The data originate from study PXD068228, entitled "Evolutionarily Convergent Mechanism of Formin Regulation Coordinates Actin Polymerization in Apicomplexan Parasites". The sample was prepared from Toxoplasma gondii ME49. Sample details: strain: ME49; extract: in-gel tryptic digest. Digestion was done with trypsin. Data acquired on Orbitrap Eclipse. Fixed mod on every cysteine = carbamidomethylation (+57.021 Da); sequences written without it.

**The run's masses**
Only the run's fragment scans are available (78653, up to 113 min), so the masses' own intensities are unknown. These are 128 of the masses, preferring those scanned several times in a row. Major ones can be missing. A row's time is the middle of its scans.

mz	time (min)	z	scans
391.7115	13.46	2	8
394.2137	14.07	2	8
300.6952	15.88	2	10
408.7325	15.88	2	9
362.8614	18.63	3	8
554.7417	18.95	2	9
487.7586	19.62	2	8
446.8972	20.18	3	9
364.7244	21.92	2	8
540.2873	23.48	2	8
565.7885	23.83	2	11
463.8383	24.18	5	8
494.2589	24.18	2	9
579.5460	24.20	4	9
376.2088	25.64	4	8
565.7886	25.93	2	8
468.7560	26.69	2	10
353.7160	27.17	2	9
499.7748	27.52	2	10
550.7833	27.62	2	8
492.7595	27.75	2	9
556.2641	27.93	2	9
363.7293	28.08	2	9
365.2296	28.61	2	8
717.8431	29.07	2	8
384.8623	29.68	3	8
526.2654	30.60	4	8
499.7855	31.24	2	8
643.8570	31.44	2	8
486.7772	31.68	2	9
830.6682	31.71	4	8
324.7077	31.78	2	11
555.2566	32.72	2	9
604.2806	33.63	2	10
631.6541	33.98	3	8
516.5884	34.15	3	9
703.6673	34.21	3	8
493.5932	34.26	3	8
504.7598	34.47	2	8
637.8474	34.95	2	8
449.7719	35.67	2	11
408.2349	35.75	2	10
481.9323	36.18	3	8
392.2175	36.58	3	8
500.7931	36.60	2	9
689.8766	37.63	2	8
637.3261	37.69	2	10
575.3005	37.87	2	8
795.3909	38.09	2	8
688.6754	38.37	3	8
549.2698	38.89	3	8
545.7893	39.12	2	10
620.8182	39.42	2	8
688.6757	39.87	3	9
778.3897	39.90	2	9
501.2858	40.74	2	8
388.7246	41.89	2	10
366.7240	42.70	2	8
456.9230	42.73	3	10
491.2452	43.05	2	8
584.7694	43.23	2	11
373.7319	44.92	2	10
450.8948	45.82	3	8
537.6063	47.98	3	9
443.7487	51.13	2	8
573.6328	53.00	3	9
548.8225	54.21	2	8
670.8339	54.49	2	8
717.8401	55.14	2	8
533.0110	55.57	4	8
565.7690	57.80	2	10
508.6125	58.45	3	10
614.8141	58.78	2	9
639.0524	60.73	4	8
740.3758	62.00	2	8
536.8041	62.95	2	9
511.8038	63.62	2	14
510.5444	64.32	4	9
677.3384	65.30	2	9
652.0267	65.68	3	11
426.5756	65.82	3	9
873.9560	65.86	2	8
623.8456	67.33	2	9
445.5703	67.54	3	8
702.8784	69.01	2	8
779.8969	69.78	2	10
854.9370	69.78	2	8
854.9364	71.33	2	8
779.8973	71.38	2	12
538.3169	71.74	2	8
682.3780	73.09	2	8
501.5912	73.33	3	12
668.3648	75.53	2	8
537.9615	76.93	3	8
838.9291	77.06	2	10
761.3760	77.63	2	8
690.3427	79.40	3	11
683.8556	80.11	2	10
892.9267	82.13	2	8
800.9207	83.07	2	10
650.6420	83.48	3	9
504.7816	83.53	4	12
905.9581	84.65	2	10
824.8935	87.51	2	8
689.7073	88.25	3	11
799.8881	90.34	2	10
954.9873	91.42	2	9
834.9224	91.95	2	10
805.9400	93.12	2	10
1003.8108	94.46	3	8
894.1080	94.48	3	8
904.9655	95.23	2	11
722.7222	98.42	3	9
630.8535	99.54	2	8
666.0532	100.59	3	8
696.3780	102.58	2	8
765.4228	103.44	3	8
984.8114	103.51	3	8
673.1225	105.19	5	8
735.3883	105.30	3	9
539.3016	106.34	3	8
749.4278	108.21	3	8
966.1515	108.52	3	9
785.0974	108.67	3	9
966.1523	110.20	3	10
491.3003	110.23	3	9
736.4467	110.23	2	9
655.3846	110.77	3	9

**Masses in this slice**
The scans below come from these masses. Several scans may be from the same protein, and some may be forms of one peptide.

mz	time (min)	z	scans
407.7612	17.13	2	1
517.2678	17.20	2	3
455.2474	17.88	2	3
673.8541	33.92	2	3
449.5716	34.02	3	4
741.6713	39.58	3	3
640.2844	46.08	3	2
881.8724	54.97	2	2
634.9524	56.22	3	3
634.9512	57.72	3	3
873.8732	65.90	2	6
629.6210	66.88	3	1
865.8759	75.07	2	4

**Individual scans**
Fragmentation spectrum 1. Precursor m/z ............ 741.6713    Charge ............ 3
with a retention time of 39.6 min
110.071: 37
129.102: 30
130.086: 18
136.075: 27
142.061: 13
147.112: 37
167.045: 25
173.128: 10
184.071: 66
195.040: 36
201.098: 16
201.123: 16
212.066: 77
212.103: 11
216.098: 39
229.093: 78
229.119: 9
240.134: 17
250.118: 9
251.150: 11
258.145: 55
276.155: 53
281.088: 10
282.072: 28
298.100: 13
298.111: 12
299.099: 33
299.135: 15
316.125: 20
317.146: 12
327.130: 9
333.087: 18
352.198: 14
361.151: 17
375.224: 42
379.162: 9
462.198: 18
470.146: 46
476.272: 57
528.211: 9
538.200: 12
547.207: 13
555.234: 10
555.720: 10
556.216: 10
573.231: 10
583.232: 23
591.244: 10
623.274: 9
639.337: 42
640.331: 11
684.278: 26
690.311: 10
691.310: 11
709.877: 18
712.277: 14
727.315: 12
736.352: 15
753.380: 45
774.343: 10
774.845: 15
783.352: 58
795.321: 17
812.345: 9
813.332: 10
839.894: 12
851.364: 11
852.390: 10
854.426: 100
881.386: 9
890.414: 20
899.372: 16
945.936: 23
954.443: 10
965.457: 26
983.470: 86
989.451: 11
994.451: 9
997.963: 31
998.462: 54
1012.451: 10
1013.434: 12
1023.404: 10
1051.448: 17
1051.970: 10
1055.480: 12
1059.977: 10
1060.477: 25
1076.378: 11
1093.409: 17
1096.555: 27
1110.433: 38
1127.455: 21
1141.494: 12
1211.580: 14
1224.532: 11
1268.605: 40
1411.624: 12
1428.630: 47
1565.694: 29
Likeliest peptide: NNSQTIHCGDIETNYTVEK (very high)
Peaks accounted for:
110.071: Imm-H
129.102: y1-18
130.086: y1-17
136.075: Imm-Y
147.112: y1
173.128: int(TV-28)
201.098: a2
201.123: int(TV)
212.066: b2-17
216.098: int(SQ)
229.093: b2
229.119: int(DI)
251.150: int(IH)
258.145: y2-18
276.155: y2
298.100: int(HC)
298.111: b3-18
299.099: b3-17
299.135: int(SQT-18)
316.125: b3
317.146: int(SQT)
333.087: int(CGD)
352.198: int(TIH)
361.151: int(TNY-18)
375.224: y3
379.162: int(TNY)
470.146: int(HCGD)
476.272: y4
528.211: b5-17
555.720: b10-17(2+)
639.337: y5
736.352: y6-17
753.380: y6
774.343: y13-18(2+)
774.845: y13-18(2+) 13C
783.352: y13(2+)
839.894: y14(2+)
854.426: y7
890.414: y15(2+)
945.936: y16-17(2+)
954.443: y16(2+)
965.457: y8-18
983.470: y8
989.451: y17-17(2+)
997.963: y17(2+)
998.462: y17(2+) 13C
1096.555: y9
1110.433: b10-17
1127.455: b10
1211.580: y10
1268.605: y11
1428.630: y12
1565.694: y13

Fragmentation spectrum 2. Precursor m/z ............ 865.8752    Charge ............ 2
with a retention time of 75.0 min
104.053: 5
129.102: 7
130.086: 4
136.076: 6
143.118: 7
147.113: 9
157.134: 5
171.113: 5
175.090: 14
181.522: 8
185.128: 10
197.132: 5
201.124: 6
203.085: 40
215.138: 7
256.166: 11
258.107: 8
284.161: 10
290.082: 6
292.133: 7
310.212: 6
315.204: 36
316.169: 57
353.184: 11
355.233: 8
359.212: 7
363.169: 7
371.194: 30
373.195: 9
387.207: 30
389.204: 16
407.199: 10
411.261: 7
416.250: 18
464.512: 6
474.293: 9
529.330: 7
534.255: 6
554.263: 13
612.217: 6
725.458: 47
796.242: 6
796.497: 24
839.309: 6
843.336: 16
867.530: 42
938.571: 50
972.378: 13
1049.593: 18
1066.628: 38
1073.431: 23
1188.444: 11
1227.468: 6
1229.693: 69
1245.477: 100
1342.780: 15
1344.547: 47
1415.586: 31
Likeliest peptide: MALAVGDTECEFMEK (very high)
Peaks accounted for:
104.053: Imm-M
129.102: y1-18
130.086: y1-17
143.118: int(AV-28)
147.113: y1
157.134: int(AL-28)
171.113: int(AV)
175.090: a2
185.128: int(AL)
203.085: b2
256.166: int(ALA)
290.082: int(EC)
316.169: b3
355.233: int(ALAV)
359.212: a4
387.207: b4
407.199: y3
554.263: y4
843.336: y6
972.378: y7
1073.431: y8
1188.444: y9
1227.468: y10-18
1245.477: y10
1344.547: y11
1415.586: y12

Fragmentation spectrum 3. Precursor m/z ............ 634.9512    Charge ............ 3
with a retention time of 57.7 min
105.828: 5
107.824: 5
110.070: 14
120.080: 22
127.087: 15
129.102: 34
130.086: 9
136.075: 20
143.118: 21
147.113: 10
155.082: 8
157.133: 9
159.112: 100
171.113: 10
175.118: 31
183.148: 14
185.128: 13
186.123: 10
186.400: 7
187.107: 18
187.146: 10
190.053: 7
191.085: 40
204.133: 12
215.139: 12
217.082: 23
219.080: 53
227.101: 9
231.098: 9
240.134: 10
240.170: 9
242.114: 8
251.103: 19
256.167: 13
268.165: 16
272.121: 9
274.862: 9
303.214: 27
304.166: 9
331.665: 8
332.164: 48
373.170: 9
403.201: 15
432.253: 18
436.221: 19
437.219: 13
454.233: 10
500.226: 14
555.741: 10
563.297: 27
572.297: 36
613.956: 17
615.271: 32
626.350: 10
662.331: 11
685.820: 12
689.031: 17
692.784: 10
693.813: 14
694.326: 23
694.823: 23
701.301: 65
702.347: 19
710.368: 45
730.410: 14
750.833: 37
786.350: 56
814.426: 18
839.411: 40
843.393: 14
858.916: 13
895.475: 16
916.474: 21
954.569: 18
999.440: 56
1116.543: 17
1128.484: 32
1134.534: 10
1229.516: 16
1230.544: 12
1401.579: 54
Likeliest peptide: M[Oxidation]ALAVGDTECEFMEKR (very high)
Peaks accounted for:
120.080: Imm-F
143.118: int(AV-28)
155.082: b2-64
157.133: int(AL-28)
171.113: int(AV)
175.118: y1
185.128: int(AL)
191.085: a2
217.082: int(DT)
219.080: b2
231.098: int(TE)
256.167: int(ALA)
268.165: b3-64
303.214: y2
304.166: a3
332.164: b3
373.170: int(VGDT)
403.201: b4
432.253: y3
500.226: y7(2+)
555.741: y8-18(2+)
563.297: y4
615.271: y9(2+)
692.784: y11-17(2+)
701.301: y11(2+)
710.368: y5
750.833: y12(2+)
786.350: y13(2+)
839.411: y6
999.440: y7
1128.484: y8
1229.516: y9
1401.579: y11

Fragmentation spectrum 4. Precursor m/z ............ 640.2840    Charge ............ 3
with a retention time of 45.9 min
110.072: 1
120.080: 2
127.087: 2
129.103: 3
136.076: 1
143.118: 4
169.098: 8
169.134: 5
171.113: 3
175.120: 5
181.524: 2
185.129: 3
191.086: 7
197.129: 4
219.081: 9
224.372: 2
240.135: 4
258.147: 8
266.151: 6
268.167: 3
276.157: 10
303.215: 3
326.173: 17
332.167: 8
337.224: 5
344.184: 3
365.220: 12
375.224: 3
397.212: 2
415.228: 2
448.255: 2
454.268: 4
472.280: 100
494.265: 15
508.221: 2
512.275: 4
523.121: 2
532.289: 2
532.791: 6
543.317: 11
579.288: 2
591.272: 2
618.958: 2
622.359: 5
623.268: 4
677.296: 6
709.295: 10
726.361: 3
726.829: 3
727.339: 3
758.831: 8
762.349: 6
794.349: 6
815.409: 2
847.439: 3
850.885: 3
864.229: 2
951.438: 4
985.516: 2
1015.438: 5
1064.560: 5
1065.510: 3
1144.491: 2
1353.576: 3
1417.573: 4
Compared with scan 3, this peptide measures about 16.00 Da heavier. Shared peaks include that scan's b2, b3, y1 and y2. Shifted by that mass, divided by the ion's charge: that scan's y4 to 579.288, y5 to 726.361, y7 to 1015.438, y7(2+) to 508.221, y8 to 1144.491.
Likeliest peptide: M[Oxidation]ALAVGDTECEFM[Oxidation]EKR (very high)
Peaks accounted for:
120.080: Imm-F
175.120: y1
191.086: a2
219.081: b2
268.167: b3-64
303.215: y2
332.167: b3
415.228: y3-17
508.221: y7(2+)
579.288: y4
591.272: y15(3+)
618.958: prec-64(3+)
623.268: y9(2+)
677.296: y11-64(2+)
709.295: y11(2+)
726.361: y5
726.829: y12-64(2+)
758.831: y12(2+)
762.349: y13-64(2+)
794.349: y13(2+)
850.885: y14(2+)
951.438: y7-64
1015.438: y7
1144.491: y8
1353.576: y11-64
1417.573: y11

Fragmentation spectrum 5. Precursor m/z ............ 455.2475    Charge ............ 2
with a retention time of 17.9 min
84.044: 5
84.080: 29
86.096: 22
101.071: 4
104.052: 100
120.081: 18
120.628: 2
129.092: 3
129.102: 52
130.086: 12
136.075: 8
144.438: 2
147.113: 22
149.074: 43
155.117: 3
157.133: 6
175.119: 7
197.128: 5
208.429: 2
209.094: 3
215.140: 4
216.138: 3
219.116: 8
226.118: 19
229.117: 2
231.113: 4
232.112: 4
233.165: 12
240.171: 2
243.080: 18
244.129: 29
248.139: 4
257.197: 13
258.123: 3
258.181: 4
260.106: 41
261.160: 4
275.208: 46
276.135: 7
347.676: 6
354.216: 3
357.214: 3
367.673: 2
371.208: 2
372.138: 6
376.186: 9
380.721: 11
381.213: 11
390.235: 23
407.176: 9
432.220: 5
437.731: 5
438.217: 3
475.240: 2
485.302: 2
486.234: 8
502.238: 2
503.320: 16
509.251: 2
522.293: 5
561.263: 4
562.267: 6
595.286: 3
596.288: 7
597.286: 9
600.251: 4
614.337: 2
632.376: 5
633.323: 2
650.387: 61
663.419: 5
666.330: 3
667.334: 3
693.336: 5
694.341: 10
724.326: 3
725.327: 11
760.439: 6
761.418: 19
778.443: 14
Likeliest peptide: MQFIDKK (very high)
Peaks accounted for:
84.044: Imm-Q-17
84.080: Imm-K-17
86.096: Imm-L/I
101.071: Imm-Q
104.052: Imm-M
120.081: Imm-F
129.102: y1-18
130.086: y1-17
147.113: y1
229.117: int(ID)
232.112: a2
233.165: int(FI-28)
243.080: b2-17
244.129: int(DK)
248.139: int(QF-28)
257.197: y2-18
258.181: y2-17
260.106: b2
261.160: int(FI)
275.208: y2
276.135: int(QF)
357.214: int(IDK)
376.186: int(FID)
380.721: y6-18(2+)
381.213: y6-17(2+)
390.235: y3
407.176: b3
503.320: y4
632.376: y5-18
650.387: y5
760.439: y6-18
761.418: y6-17
778.443: y6

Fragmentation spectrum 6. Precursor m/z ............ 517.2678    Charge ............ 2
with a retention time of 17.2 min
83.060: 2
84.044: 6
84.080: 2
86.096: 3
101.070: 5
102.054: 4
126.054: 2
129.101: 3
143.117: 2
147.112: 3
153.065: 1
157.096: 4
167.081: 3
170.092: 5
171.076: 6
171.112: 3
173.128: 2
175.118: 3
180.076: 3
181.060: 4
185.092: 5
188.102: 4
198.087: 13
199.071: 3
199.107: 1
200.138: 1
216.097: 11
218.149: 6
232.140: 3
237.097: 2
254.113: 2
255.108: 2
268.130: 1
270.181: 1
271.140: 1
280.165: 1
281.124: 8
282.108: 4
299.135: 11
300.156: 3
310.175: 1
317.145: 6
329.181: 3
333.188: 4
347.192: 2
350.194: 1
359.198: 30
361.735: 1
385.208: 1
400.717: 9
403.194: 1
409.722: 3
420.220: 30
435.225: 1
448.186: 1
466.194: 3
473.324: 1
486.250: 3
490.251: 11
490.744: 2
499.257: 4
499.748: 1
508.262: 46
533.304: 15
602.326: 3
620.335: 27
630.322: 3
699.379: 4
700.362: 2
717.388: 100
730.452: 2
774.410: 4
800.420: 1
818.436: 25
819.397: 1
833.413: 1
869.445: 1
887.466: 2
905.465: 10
Likeliest peptide: QSTPSISTGR (very high)
Peaks accounted for:
84.044: Imm-Q-17
86.096: Imm-L/I
101.070: a1
157.096: int(PS-28)
167.081: int(PS-18)
171.112: int(TP-28)
175.118: y1
185.092: int(PS)
188.102: a2
198.087: b2-18
199.071: b2-17
199.107: int(TP)
216.097: b2
232.140: y2
299.135: b3-18
317.145: b3
333.188: y3
350.194: y7-18(2+)
359.198: y7(2+)
385.208: int(PSIS)
400.717: y8-18(2+)
403.194: y4-17
409.722: y8(2+)
420.220: y4
508.262: prec-18(2+)
533.304: y5
602.326: y6-18
620.335: y6
699.379: y7-18
700.362: y7-17
717.388: y7
800.420: y8-18
818.436: y8
905.465: y9

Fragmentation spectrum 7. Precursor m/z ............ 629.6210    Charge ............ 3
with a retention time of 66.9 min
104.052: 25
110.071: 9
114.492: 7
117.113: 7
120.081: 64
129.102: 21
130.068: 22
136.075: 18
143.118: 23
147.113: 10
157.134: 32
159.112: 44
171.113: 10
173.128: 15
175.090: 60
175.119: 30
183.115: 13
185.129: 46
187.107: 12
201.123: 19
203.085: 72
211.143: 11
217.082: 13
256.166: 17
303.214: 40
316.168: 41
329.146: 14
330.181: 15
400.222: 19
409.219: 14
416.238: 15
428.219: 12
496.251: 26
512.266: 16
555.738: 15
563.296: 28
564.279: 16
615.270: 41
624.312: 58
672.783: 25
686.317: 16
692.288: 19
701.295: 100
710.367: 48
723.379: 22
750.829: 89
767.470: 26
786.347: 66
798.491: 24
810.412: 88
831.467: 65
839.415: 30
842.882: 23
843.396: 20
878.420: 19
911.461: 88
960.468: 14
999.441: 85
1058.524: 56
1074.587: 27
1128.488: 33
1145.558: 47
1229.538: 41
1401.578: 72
Against scan 3, this peptide measures about 15.99 Da lighter. Recurring here: that scan's y7, y8, y9, y9(2+), y11, y11(2+), y12(2+) and y13(2+). Shifted by that mass: that scan's b2 to 203.085, b3 to 316.168.
Likeliest peptide: MALAVGDTECEFMEKR (very high)
Peaks accounted for:
104.052: Imm-M
120.081: Imm-F
143.118: int(AV-28)
157.134: int(AL-28)
171.113: int(AV)
175.090: a2
175.119: y1
185.129: int(AL)
203.085: b2
217.082: int(DT)
256.166: int(ALA)
303.214: y2
316.168: b3
555.738: y8-18(2+)
563.296: y4
615.270: y9(2+)
672.783: y10(2+)
692.288: y11-18(2+)
701.295: y11(2+)
710.367: y5
750.829: y12(2+)
786.347: y13(2+)
839.415: y6
842.882: y14(2+)
999.441: y7
1128.488: y8
1229.538: y9
1401.578: y11
Likely interfering peptide: LSFTSVQSFSR/2 at m/z 629.83, with b2 201.123, y3 409.219, y4 496.251, y5 624.312, y6 723.379, y7 810.412, y8 911.461, y9 1058.524, y10 1145.558

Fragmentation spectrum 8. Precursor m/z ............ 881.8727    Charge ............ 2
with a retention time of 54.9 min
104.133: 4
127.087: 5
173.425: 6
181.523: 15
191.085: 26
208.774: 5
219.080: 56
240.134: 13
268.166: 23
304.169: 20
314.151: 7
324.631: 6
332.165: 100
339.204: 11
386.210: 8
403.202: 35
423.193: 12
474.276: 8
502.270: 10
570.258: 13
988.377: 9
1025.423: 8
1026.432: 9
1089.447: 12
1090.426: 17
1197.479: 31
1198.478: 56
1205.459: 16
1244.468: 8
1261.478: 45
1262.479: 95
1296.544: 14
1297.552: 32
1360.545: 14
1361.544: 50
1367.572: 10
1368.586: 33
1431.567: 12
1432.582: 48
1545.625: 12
Against scan 3, this peptide measures about 140.10 Da lighter. Shared peaks include that scan's b2, b3 and b4. Shifted by that mass: that scan's y4 to 423.193 (y3 here), y5 to 570.258 (y4 here), y8 to 988.377 (y7 here), y11 to 1261.478 (y10 here).
Likeliest peptide: M[Oxidation]ALAVGDTECEFM[Oxidation]EK (very high)
Peaks accounted for:
191.085: a2
219.080: b2
268.166: b3-64
304.169: a3
314.151: b3-18
332.165: b3
339.204: b4-64
403.202: b4
423.193: y3
474.276: a5
502.270: b5
570.258: y4
988.377: y7
1025.423: y8-64
1026.432: y8-64 13C
1197.479: y10-64
1261.478: y10
1296.544: y11-64
1360.545: y11
1431.567: y12

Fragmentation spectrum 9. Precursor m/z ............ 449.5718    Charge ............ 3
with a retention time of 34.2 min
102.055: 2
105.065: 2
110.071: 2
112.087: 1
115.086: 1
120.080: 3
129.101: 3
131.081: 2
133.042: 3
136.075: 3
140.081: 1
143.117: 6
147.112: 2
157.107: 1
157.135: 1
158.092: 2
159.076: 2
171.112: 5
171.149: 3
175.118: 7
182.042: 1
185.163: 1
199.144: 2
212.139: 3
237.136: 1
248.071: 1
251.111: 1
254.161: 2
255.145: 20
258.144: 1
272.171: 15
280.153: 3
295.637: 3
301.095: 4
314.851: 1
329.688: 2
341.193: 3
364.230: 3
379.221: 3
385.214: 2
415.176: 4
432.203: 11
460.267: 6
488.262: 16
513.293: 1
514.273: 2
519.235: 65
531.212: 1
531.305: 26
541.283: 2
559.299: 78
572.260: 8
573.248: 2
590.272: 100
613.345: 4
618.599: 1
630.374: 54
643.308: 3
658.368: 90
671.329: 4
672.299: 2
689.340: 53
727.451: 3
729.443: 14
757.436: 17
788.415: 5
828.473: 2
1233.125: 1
Likeliest peptide: RPSFAVVASCPR (very high)
Peaks accounted for:
112.087: Imm-R-17
120.080: Imm-F
131.081: int(AS-28)
133.042: Imm-C(cam)
143.117: int(AV-28)
157.107: y1-18
158.092: y1-17
159.076: int(AS)
171.112: int(AV)
171.149: int(VV-28)
175.118: y1
199.144: int(VV)
237.136: b2-17
248.071: int(SC)
254.161: b2
255.145: y2-17
258.144: int(VAS)
272.171: y2
280.153: b5(2+)
295.637: y5(2+)
329.688: b6(2+)
341.193: b3
379.221: b7(2+)
415.176: y3-17
432.203: y3
460.267: a4
488.262: b4
519.235: y4
531.305: a5
541.283: b5-18
559.299: b5
572.260: y5-18
573.248: y5-17
590.272: y5
630.374: a6
658.368: b6
671.329: y6-18
689.340: y6
729.443: a7
757.436: b7
788.415: y7
828.473: b8

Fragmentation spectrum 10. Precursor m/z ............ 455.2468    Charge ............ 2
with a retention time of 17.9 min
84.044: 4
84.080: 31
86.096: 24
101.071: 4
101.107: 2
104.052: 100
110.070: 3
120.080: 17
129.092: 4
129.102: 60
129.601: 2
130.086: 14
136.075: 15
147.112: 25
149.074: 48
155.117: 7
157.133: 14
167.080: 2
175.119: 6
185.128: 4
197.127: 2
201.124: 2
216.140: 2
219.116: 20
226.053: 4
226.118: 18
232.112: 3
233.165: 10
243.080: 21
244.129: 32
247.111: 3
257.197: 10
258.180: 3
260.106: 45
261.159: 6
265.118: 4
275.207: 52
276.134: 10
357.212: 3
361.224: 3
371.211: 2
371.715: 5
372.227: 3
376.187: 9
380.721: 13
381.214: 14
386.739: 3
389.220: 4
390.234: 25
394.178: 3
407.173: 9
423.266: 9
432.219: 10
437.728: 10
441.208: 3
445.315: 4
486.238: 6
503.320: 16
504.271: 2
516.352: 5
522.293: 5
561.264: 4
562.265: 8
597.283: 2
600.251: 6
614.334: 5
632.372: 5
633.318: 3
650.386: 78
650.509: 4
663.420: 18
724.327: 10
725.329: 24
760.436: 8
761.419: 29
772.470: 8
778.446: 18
Same precursor as scan 5 and at about the same time. Recurring here: that scan's b2, b3, y1, y2, y3, y4, y5 and y6.
Likeliest peptide: MQFIDKK (very high)
Peaks accounted for:
84.044: Imm-Q-17
84.080: Imm-K-17
86.096: Imm-L/I
101.071: Imm-Q
101.107: Imm-K
104.052: Imm-M
120.080: Imm-F
129.102: y1-18
130.086: y1-17
147.112: y1
232.112: a2
233.165: int(FI-28)
243.080: b2-17
244.129: int(DK)
257.197: y2-18
258.180: y2-17
260.106: b2
261.159: int(FI)
275.207: y2
276.134: int(QF)
357.212: int(IDK)
372.227: y3-18
376.187: int(FID)
380.721: y6-18(2+)
381.214: y6-17(2+)
389.220: int(QFI)
390.234: y3
407.173: b3
503.320: y4
632.372: y5-18
650.386: y5
760.436: y6-18
761.419: y6-17
778.446: y6

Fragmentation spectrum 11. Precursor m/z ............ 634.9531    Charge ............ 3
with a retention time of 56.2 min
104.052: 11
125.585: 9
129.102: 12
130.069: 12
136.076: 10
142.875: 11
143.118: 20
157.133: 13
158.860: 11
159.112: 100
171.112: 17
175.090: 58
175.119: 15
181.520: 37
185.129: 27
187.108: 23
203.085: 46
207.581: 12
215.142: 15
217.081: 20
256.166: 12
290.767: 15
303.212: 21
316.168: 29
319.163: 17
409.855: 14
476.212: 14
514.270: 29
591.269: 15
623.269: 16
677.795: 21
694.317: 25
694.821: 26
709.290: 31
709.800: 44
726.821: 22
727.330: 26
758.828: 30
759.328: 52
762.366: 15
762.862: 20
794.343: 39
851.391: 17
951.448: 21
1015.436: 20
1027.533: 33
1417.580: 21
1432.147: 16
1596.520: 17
Against scan 4, this peptide measures about 15.99 Da lighter. Shared peaks include scan 4's y2, y7, y9(2+), y11, y11(2+), y12(2+), y13(2+) and y15(3+). Moved by the same mass: scan 4's b2 to 203.085, b3 to 316.168.
Likeliest peptide: MALAVGDTECEFM[Oxidation]EKR (very high)
Peaks accounted for:
104.052: Imm-M
175.090: a2
175.119: y1
203.085: b2
256.166: int(ALA)
303.212: y2
316.168: b3
591.269: y15(3+)
623.269: y9(2+)
709.290: y11(2+)
726.821: y12-64(2+)
758.828: y12(2+)
759.328: y12(2+) 13C
794.343: y13(2+)
1015.436: y7
1417.580: y11

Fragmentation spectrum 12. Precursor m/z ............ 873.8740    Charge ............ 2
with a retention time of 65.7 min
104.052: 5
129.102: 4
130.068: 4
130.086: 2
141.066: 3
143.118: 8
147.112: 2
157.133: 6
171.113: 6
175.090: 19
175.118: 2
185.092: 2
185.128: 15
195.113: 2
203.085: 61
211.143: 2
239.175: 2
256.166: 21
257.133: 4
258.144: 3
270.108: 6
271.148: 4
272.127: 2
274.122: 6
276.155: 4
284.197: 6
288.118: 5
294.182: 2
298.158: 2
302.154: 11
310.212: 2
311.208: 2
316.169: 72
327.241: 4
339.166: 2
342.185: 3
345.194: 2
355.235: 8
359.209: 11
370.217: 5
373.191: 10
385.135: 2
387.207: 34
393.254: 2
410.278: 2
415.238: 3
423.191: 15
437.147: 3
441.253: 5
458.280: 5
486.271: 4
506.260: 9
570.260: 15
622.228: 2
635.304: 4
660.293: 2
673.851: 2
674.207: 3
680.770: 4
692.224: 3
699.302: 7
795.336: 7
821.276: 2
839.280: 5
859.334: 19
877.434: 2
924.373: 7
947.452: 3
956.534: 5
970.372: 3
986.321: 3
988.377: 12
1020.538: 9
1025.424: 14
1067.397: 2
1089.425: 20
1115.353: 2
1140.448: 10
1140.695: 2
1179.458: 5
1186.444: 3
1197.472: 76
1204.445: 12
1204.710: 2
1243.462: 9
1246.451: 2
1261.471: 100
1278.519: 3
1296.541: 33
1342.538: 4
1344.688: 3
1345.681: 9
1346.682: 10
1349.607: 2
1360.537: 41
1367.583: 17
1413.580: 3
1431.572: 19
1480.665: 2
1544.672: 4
Against scan 8, the neutral mass is about 16.00 Da lighter. Recurring here: that scan's y3, y4, y7, y10, y11 and y12. Shifted by that mass: scan 8's b2 to 203.085, b3 to 316.169, b4 to 387.207, b5 to 486.271.
Likeliest peptide: MALAVGDTECEFM[Oxidation]EK (very high)
Peaks accounted for:
104.052: Imm-M
129.102: y1-18
130.086: y1-17
143.118: int(AV-28)
147.112: y1
157.133: int(AL-28)
171.113: int(AV)
175.090: a2
185.128: int(AL)
203.085: b2
256.166: int(ALA)
258.144: y2-18
276.155: y2
284.197: int(LAV)
298.158: b3-18
316.169: b3
355.235: int(ALAV)
359.209: a4
387.207: b4
423.191: y3
437.147: int(CEF)
458.280: a5
486.271: b5
506.260: y4-64
570.260: y4
622.228: y10-18(2+)
635.304: y5-64
680.770: y11(2+)
699.302: y5
795.336: y6-64
859.334: y6
924.373: y7-64
970.372: y7-18
988.377: y7
1025.424: y8-64
1089.425: y8
1140.448: y9-64
1186.444: y9-18
1197.472: y10-64
1204.445: y9
1243.462: y10-18
1261.471: y10
1296.541: y11-64
1342.538: y11-18
1360.537: y11
1367.583: y12-64
1413.580: y12-18
1431.572: y12
1480.665: y13-64
1544.672: y13

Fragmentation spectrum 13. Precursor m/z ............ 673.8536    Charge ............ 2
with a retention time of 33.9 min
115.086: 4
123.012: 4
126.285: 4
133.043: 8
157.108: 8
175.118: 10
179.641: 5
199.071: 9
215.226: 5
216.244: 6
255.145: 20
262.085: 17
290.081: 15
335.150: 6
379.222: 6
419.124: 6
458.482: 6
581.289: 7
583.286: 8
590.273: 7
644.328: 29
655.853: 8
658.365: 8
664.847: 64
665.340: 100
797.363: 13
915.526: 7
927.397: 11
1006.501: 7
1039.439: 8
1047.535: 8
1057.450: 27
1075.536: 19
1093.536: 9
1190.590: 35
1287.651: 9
Same neutral mass as scan 9, at another charge and at about the same time. Shared peaks include scan 9's b6, b7(2+), y1 and y5.
Likeliest peptide: RPSFAVVASCPR (very high)
Peaks accounted for:
133.043: Imm-C(cam)
157.108: y1-18
175.118: y1
255.145: y2-17
379.222: b7(2+)
590.273: y5
658.365: b6
664.847: prec-18(2+)
665.340: prec-17(2+)
1006.501: y9
1047.535: a10
1075.536: b10
1093.536: y10
1190.590: y11

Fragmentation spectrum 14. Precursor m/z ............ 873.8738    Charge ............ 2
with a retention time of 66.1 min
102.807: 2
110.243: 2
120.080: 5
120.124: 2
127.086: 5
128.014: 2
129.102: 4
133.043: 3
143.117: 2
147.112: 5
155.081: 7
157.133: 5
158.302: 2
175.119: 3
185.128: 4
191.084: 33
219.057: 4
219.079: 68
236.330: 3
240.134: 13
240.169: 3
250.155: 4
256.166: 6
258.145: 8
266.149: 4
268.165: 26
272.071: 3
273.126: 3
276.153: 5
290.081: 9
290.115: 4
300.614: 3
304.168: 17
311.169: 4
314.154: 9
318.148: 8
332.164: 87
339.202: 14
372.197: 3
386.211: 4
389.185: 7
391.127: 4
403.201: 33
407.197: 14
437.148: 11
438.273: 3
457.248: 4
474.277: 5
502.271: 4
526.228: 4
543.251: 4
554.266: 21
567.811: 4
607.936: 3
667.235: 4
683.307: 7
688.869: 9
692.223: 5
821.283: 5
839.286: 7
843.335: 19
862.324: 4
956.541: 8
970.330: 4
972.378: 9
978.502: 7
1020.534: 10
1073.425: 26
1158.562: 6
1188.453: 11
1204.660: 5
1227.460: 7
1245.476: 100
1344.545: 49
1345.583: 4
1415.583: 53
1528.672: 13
Compared with scan 8, this peptide measures about 16.00 Da lighter. Recurring here: that scan's b2, b3, b4 and b5. Shifted by that mass: scan 8's y3 to 407.197, y4 to 554.266, y7 to 972.378, y10 to 1245.476, y11 to 1344.545.
Likeliest peptide: M[Oxidation]ALAVGDTECEFMEK (very high)
Peaks accounted for:
120.080: Imm-F
129.102: y1-18
133.043: Imm-C(cam)
147.112: y1
155.081: b2-64
157.133: int(AL-28)
185.128: int(AL)
191.084: a2
219.079: b2
256.166: int(ALA)
258.145: y2-18
268.165: b3-64
272.071: int(EC-18)
276.153: y2
290.081: int(EC)
304.168: a3
314.154: b3-18
332.164: b3
339.202: b4-64
389.185: y3-18
391.127: int(TEC)
403.201: b4
407.197: y3
437.148: int(CEF)
438.273: b5-64
474.277: a5
502.271: b5
554.266: y4
683.307: y5
843.335: y6
972.378: y7
1073.425: y8
1188.453: y9
1227.460: y10-18
1245.476: y10
1344.545: y11
1415.583: y12
1528.672: y13

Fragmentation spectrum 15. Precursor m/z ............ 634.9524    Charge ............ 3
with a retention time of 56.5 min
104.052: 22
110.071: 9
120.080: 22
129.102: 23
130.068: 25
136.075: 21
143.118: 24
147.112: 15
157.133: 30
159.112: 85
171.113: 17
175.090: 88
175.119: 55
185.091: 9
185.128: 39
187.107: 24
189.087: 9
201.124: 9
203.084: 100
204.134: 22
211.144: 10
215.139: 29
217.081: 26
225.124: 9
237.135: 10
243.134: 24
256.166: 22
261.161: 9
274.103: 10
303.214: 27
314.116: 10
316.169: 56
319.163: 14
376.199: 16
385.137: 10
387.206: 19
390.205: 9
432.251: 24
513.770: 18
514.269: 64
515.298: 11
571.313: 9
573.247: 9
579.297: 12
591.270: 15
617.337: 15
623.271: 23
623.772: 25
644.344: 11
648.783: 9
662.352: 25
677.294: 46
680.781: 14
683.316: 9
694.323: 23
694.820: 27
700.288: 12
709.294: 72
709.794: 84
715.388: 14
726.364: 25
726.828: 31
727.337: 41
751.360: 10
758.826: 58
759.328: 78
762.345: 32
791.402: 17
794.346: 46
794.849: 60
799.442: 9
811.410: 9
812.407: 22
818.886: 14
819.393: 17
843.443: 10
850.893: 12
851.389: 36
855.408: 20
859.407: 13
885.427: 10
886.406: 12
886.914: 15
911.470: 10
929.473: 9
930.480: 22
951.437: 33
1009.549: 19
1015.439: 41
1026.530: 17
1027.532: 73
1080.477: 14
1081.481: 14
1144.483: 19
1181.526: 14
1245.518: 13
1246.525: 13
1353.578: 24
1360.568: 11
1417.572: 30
The same precursor as scan 11 and at about the same time. The peaks in common include that scan's y2, y7, y9(2+), y11, y11(2+), y12(2+), y13(2+) and y15(3+).
Likeliest peptide: MALAVGDTECEFM[Oxidation]EKR (very high)
Peaks accounted for:
104.052: Imm-M
120.080: Imm-F
175.090: a2
175.119: y1
203.084: b2
256.166: int(ALA)
274.103: int(GDT)
303.214: y2
316.169: b3
387.206: b4
432.251: y3
515.298: y4-64
579.297: y4
591.270: y15(3+)
623.271: y9(2+)
623.772: y9(2+) 13C
648.783: y10-64(2+)
677.294: y11-64(2+)
680.781: y10(2+)
700.288: y11-18(2+)
709.294: y11(2+)
709.794: y11(2+) 13C
726.364: y5
726.828: y12-64(2+)
758.826: y12(2+)
759.328: y12(2+) 13C
762.345: y13-64(2+)
791.402: y6-64
794.346: y13(2+)
794.849: y13(2+) 13C
818.886: y14-64(2+)
819.393: y14-64(2+) 13C
850.893: y14(2+)
855.408: y6
886.406: y15(2+)
886.914: y15(2+) 13C
951.437: y7-64
1015.439: y7
1080.477: y8-64
1081.481: y8-64 13C
1144.483: y8
1181.526: y9-64
1245.518: y9
1246.525: y9 13C
1353.578: y11-64
1360.568: y10
1417.572: y11

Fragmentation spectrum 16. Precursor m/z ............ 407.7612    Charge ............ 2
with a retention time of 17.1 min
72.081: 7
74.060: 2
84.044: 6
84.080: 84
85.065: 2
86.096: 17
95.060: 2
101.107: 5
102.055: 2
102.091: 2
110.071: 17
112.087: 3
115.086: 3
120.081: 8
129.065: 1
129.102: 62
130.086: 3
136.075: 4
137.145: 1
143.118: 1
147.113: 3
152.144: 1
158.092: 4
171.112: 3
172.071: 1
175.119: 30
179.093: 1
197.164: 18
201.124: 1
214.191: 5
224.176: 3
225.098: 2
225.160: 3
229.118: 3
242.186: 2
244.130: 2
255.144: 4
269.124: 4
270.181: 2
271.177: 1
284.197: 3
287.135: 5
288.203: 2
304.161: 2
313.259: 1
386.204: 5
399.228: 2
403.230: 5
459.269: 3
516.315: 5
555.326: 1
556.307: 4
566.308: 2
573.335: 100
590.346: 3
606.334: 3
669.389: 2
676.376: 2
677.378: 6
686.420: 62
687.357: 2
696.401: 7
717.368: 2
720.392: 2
Likeliest peptide: KIGLVER (very high)
Peaks accounted for:
72.081: Imm-V
84.044: Imm-E-18
84.080: Imm-K-17
86.096: Imm-L/I
101.107: a1
102.055: Imm-E
112.087: Imm-R-17
143.118: int(IG-28)
158.092: y1-17
171.112: int(IG)
175.119: y1
201.124: int(VE-28)
214.191: a2
224.176: b2-18
225.160: b2-17
229.118: int(VE)
242.186: b2
270.181: int(GLV)
284.197: int(IGL)
287.135: y2-17
304.161: y2
386.204: y3-17
403.230: y3
516.315: y4
555.326: y5-18
556.307: y5-17
573.335: y5
669.389: y6-17
686.420: y6

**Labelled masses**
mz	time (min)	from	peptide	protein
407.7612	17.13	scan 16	KIGLVER	FAD Malate-dehydrogenase (MDH-FAD) (S8GHC9)
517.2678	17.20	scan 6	QSTPSISTGR	FAD Malate-dehydrogenase (MDH-FAD) (S8GHC9)
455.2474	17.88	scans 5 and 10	MQFIDKK	FAD Malate-dehydrogenase (MDH-FAD) (S8GHC9)
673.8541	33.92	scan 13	RPSFAVVASCPR	FAD Malate-dehydrogenase (MDH-FAD) (S8GHC9)
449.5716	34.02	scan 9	RPSFAVVASCPR	FAD Malate-dehydrogenase (MDH-FAD) (S8GHC9)
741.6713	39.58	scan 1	NNSQTIHCGDIETNYTVEK	FAD Malate-dehydrogenase (MDH-FAD) (S8GHC9)
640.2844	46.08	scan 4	M[Oxidation]ALAVGDTECEFM[Oxidation]EKR	FAD Malate-dehydrogenase (MDH-FAD) (S8GHC9)
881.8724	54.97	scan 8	M[Oxidation]ALAVGDTECEFM[Oxidation]EK	FAD Malate-dehydrogenase (MDH-FAD) (S8GHC9)
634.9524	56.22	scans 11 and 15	MALAVGDTECEFM[Oxidation]EKR	FAD Malate-dehydrogenase (MDH-FAD) (S8GHC9)
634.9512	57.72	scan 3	M[Oxidation]ALAVGDTECEFMEKR	FAD Malate-dehydrogenase (MDH-FAD) (S8GHC9)
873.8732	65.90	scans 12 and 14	M[Oxidation]ALAVGDTECEFMEK	FAD Malate-dehydrogenase (MDH-FAD) (S8GHC9)
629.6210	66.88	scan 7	MALAVGDTECEFMEKR	FAD Malate-dehydrogenase (MDH-FAD) (S8GHC9)
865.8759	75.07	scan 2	MALAVGDTECEFMEK	FAD Malate-dehydrogenase (MDH-FAD) (S8GHC9)

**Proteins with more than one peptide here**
- Scans 1, 2, 3, 4, 5, 6, 7, 8, 9, 10, 11, 12, 13, 14, 15 and 16: 7 peptides of FAD Malate-dehydrogenase (MDH-FAD) (TGME49_288500, S8GHC9). These scans cover residues 87-96, 128-165, 198-213 and 224-230 of its 550 residues.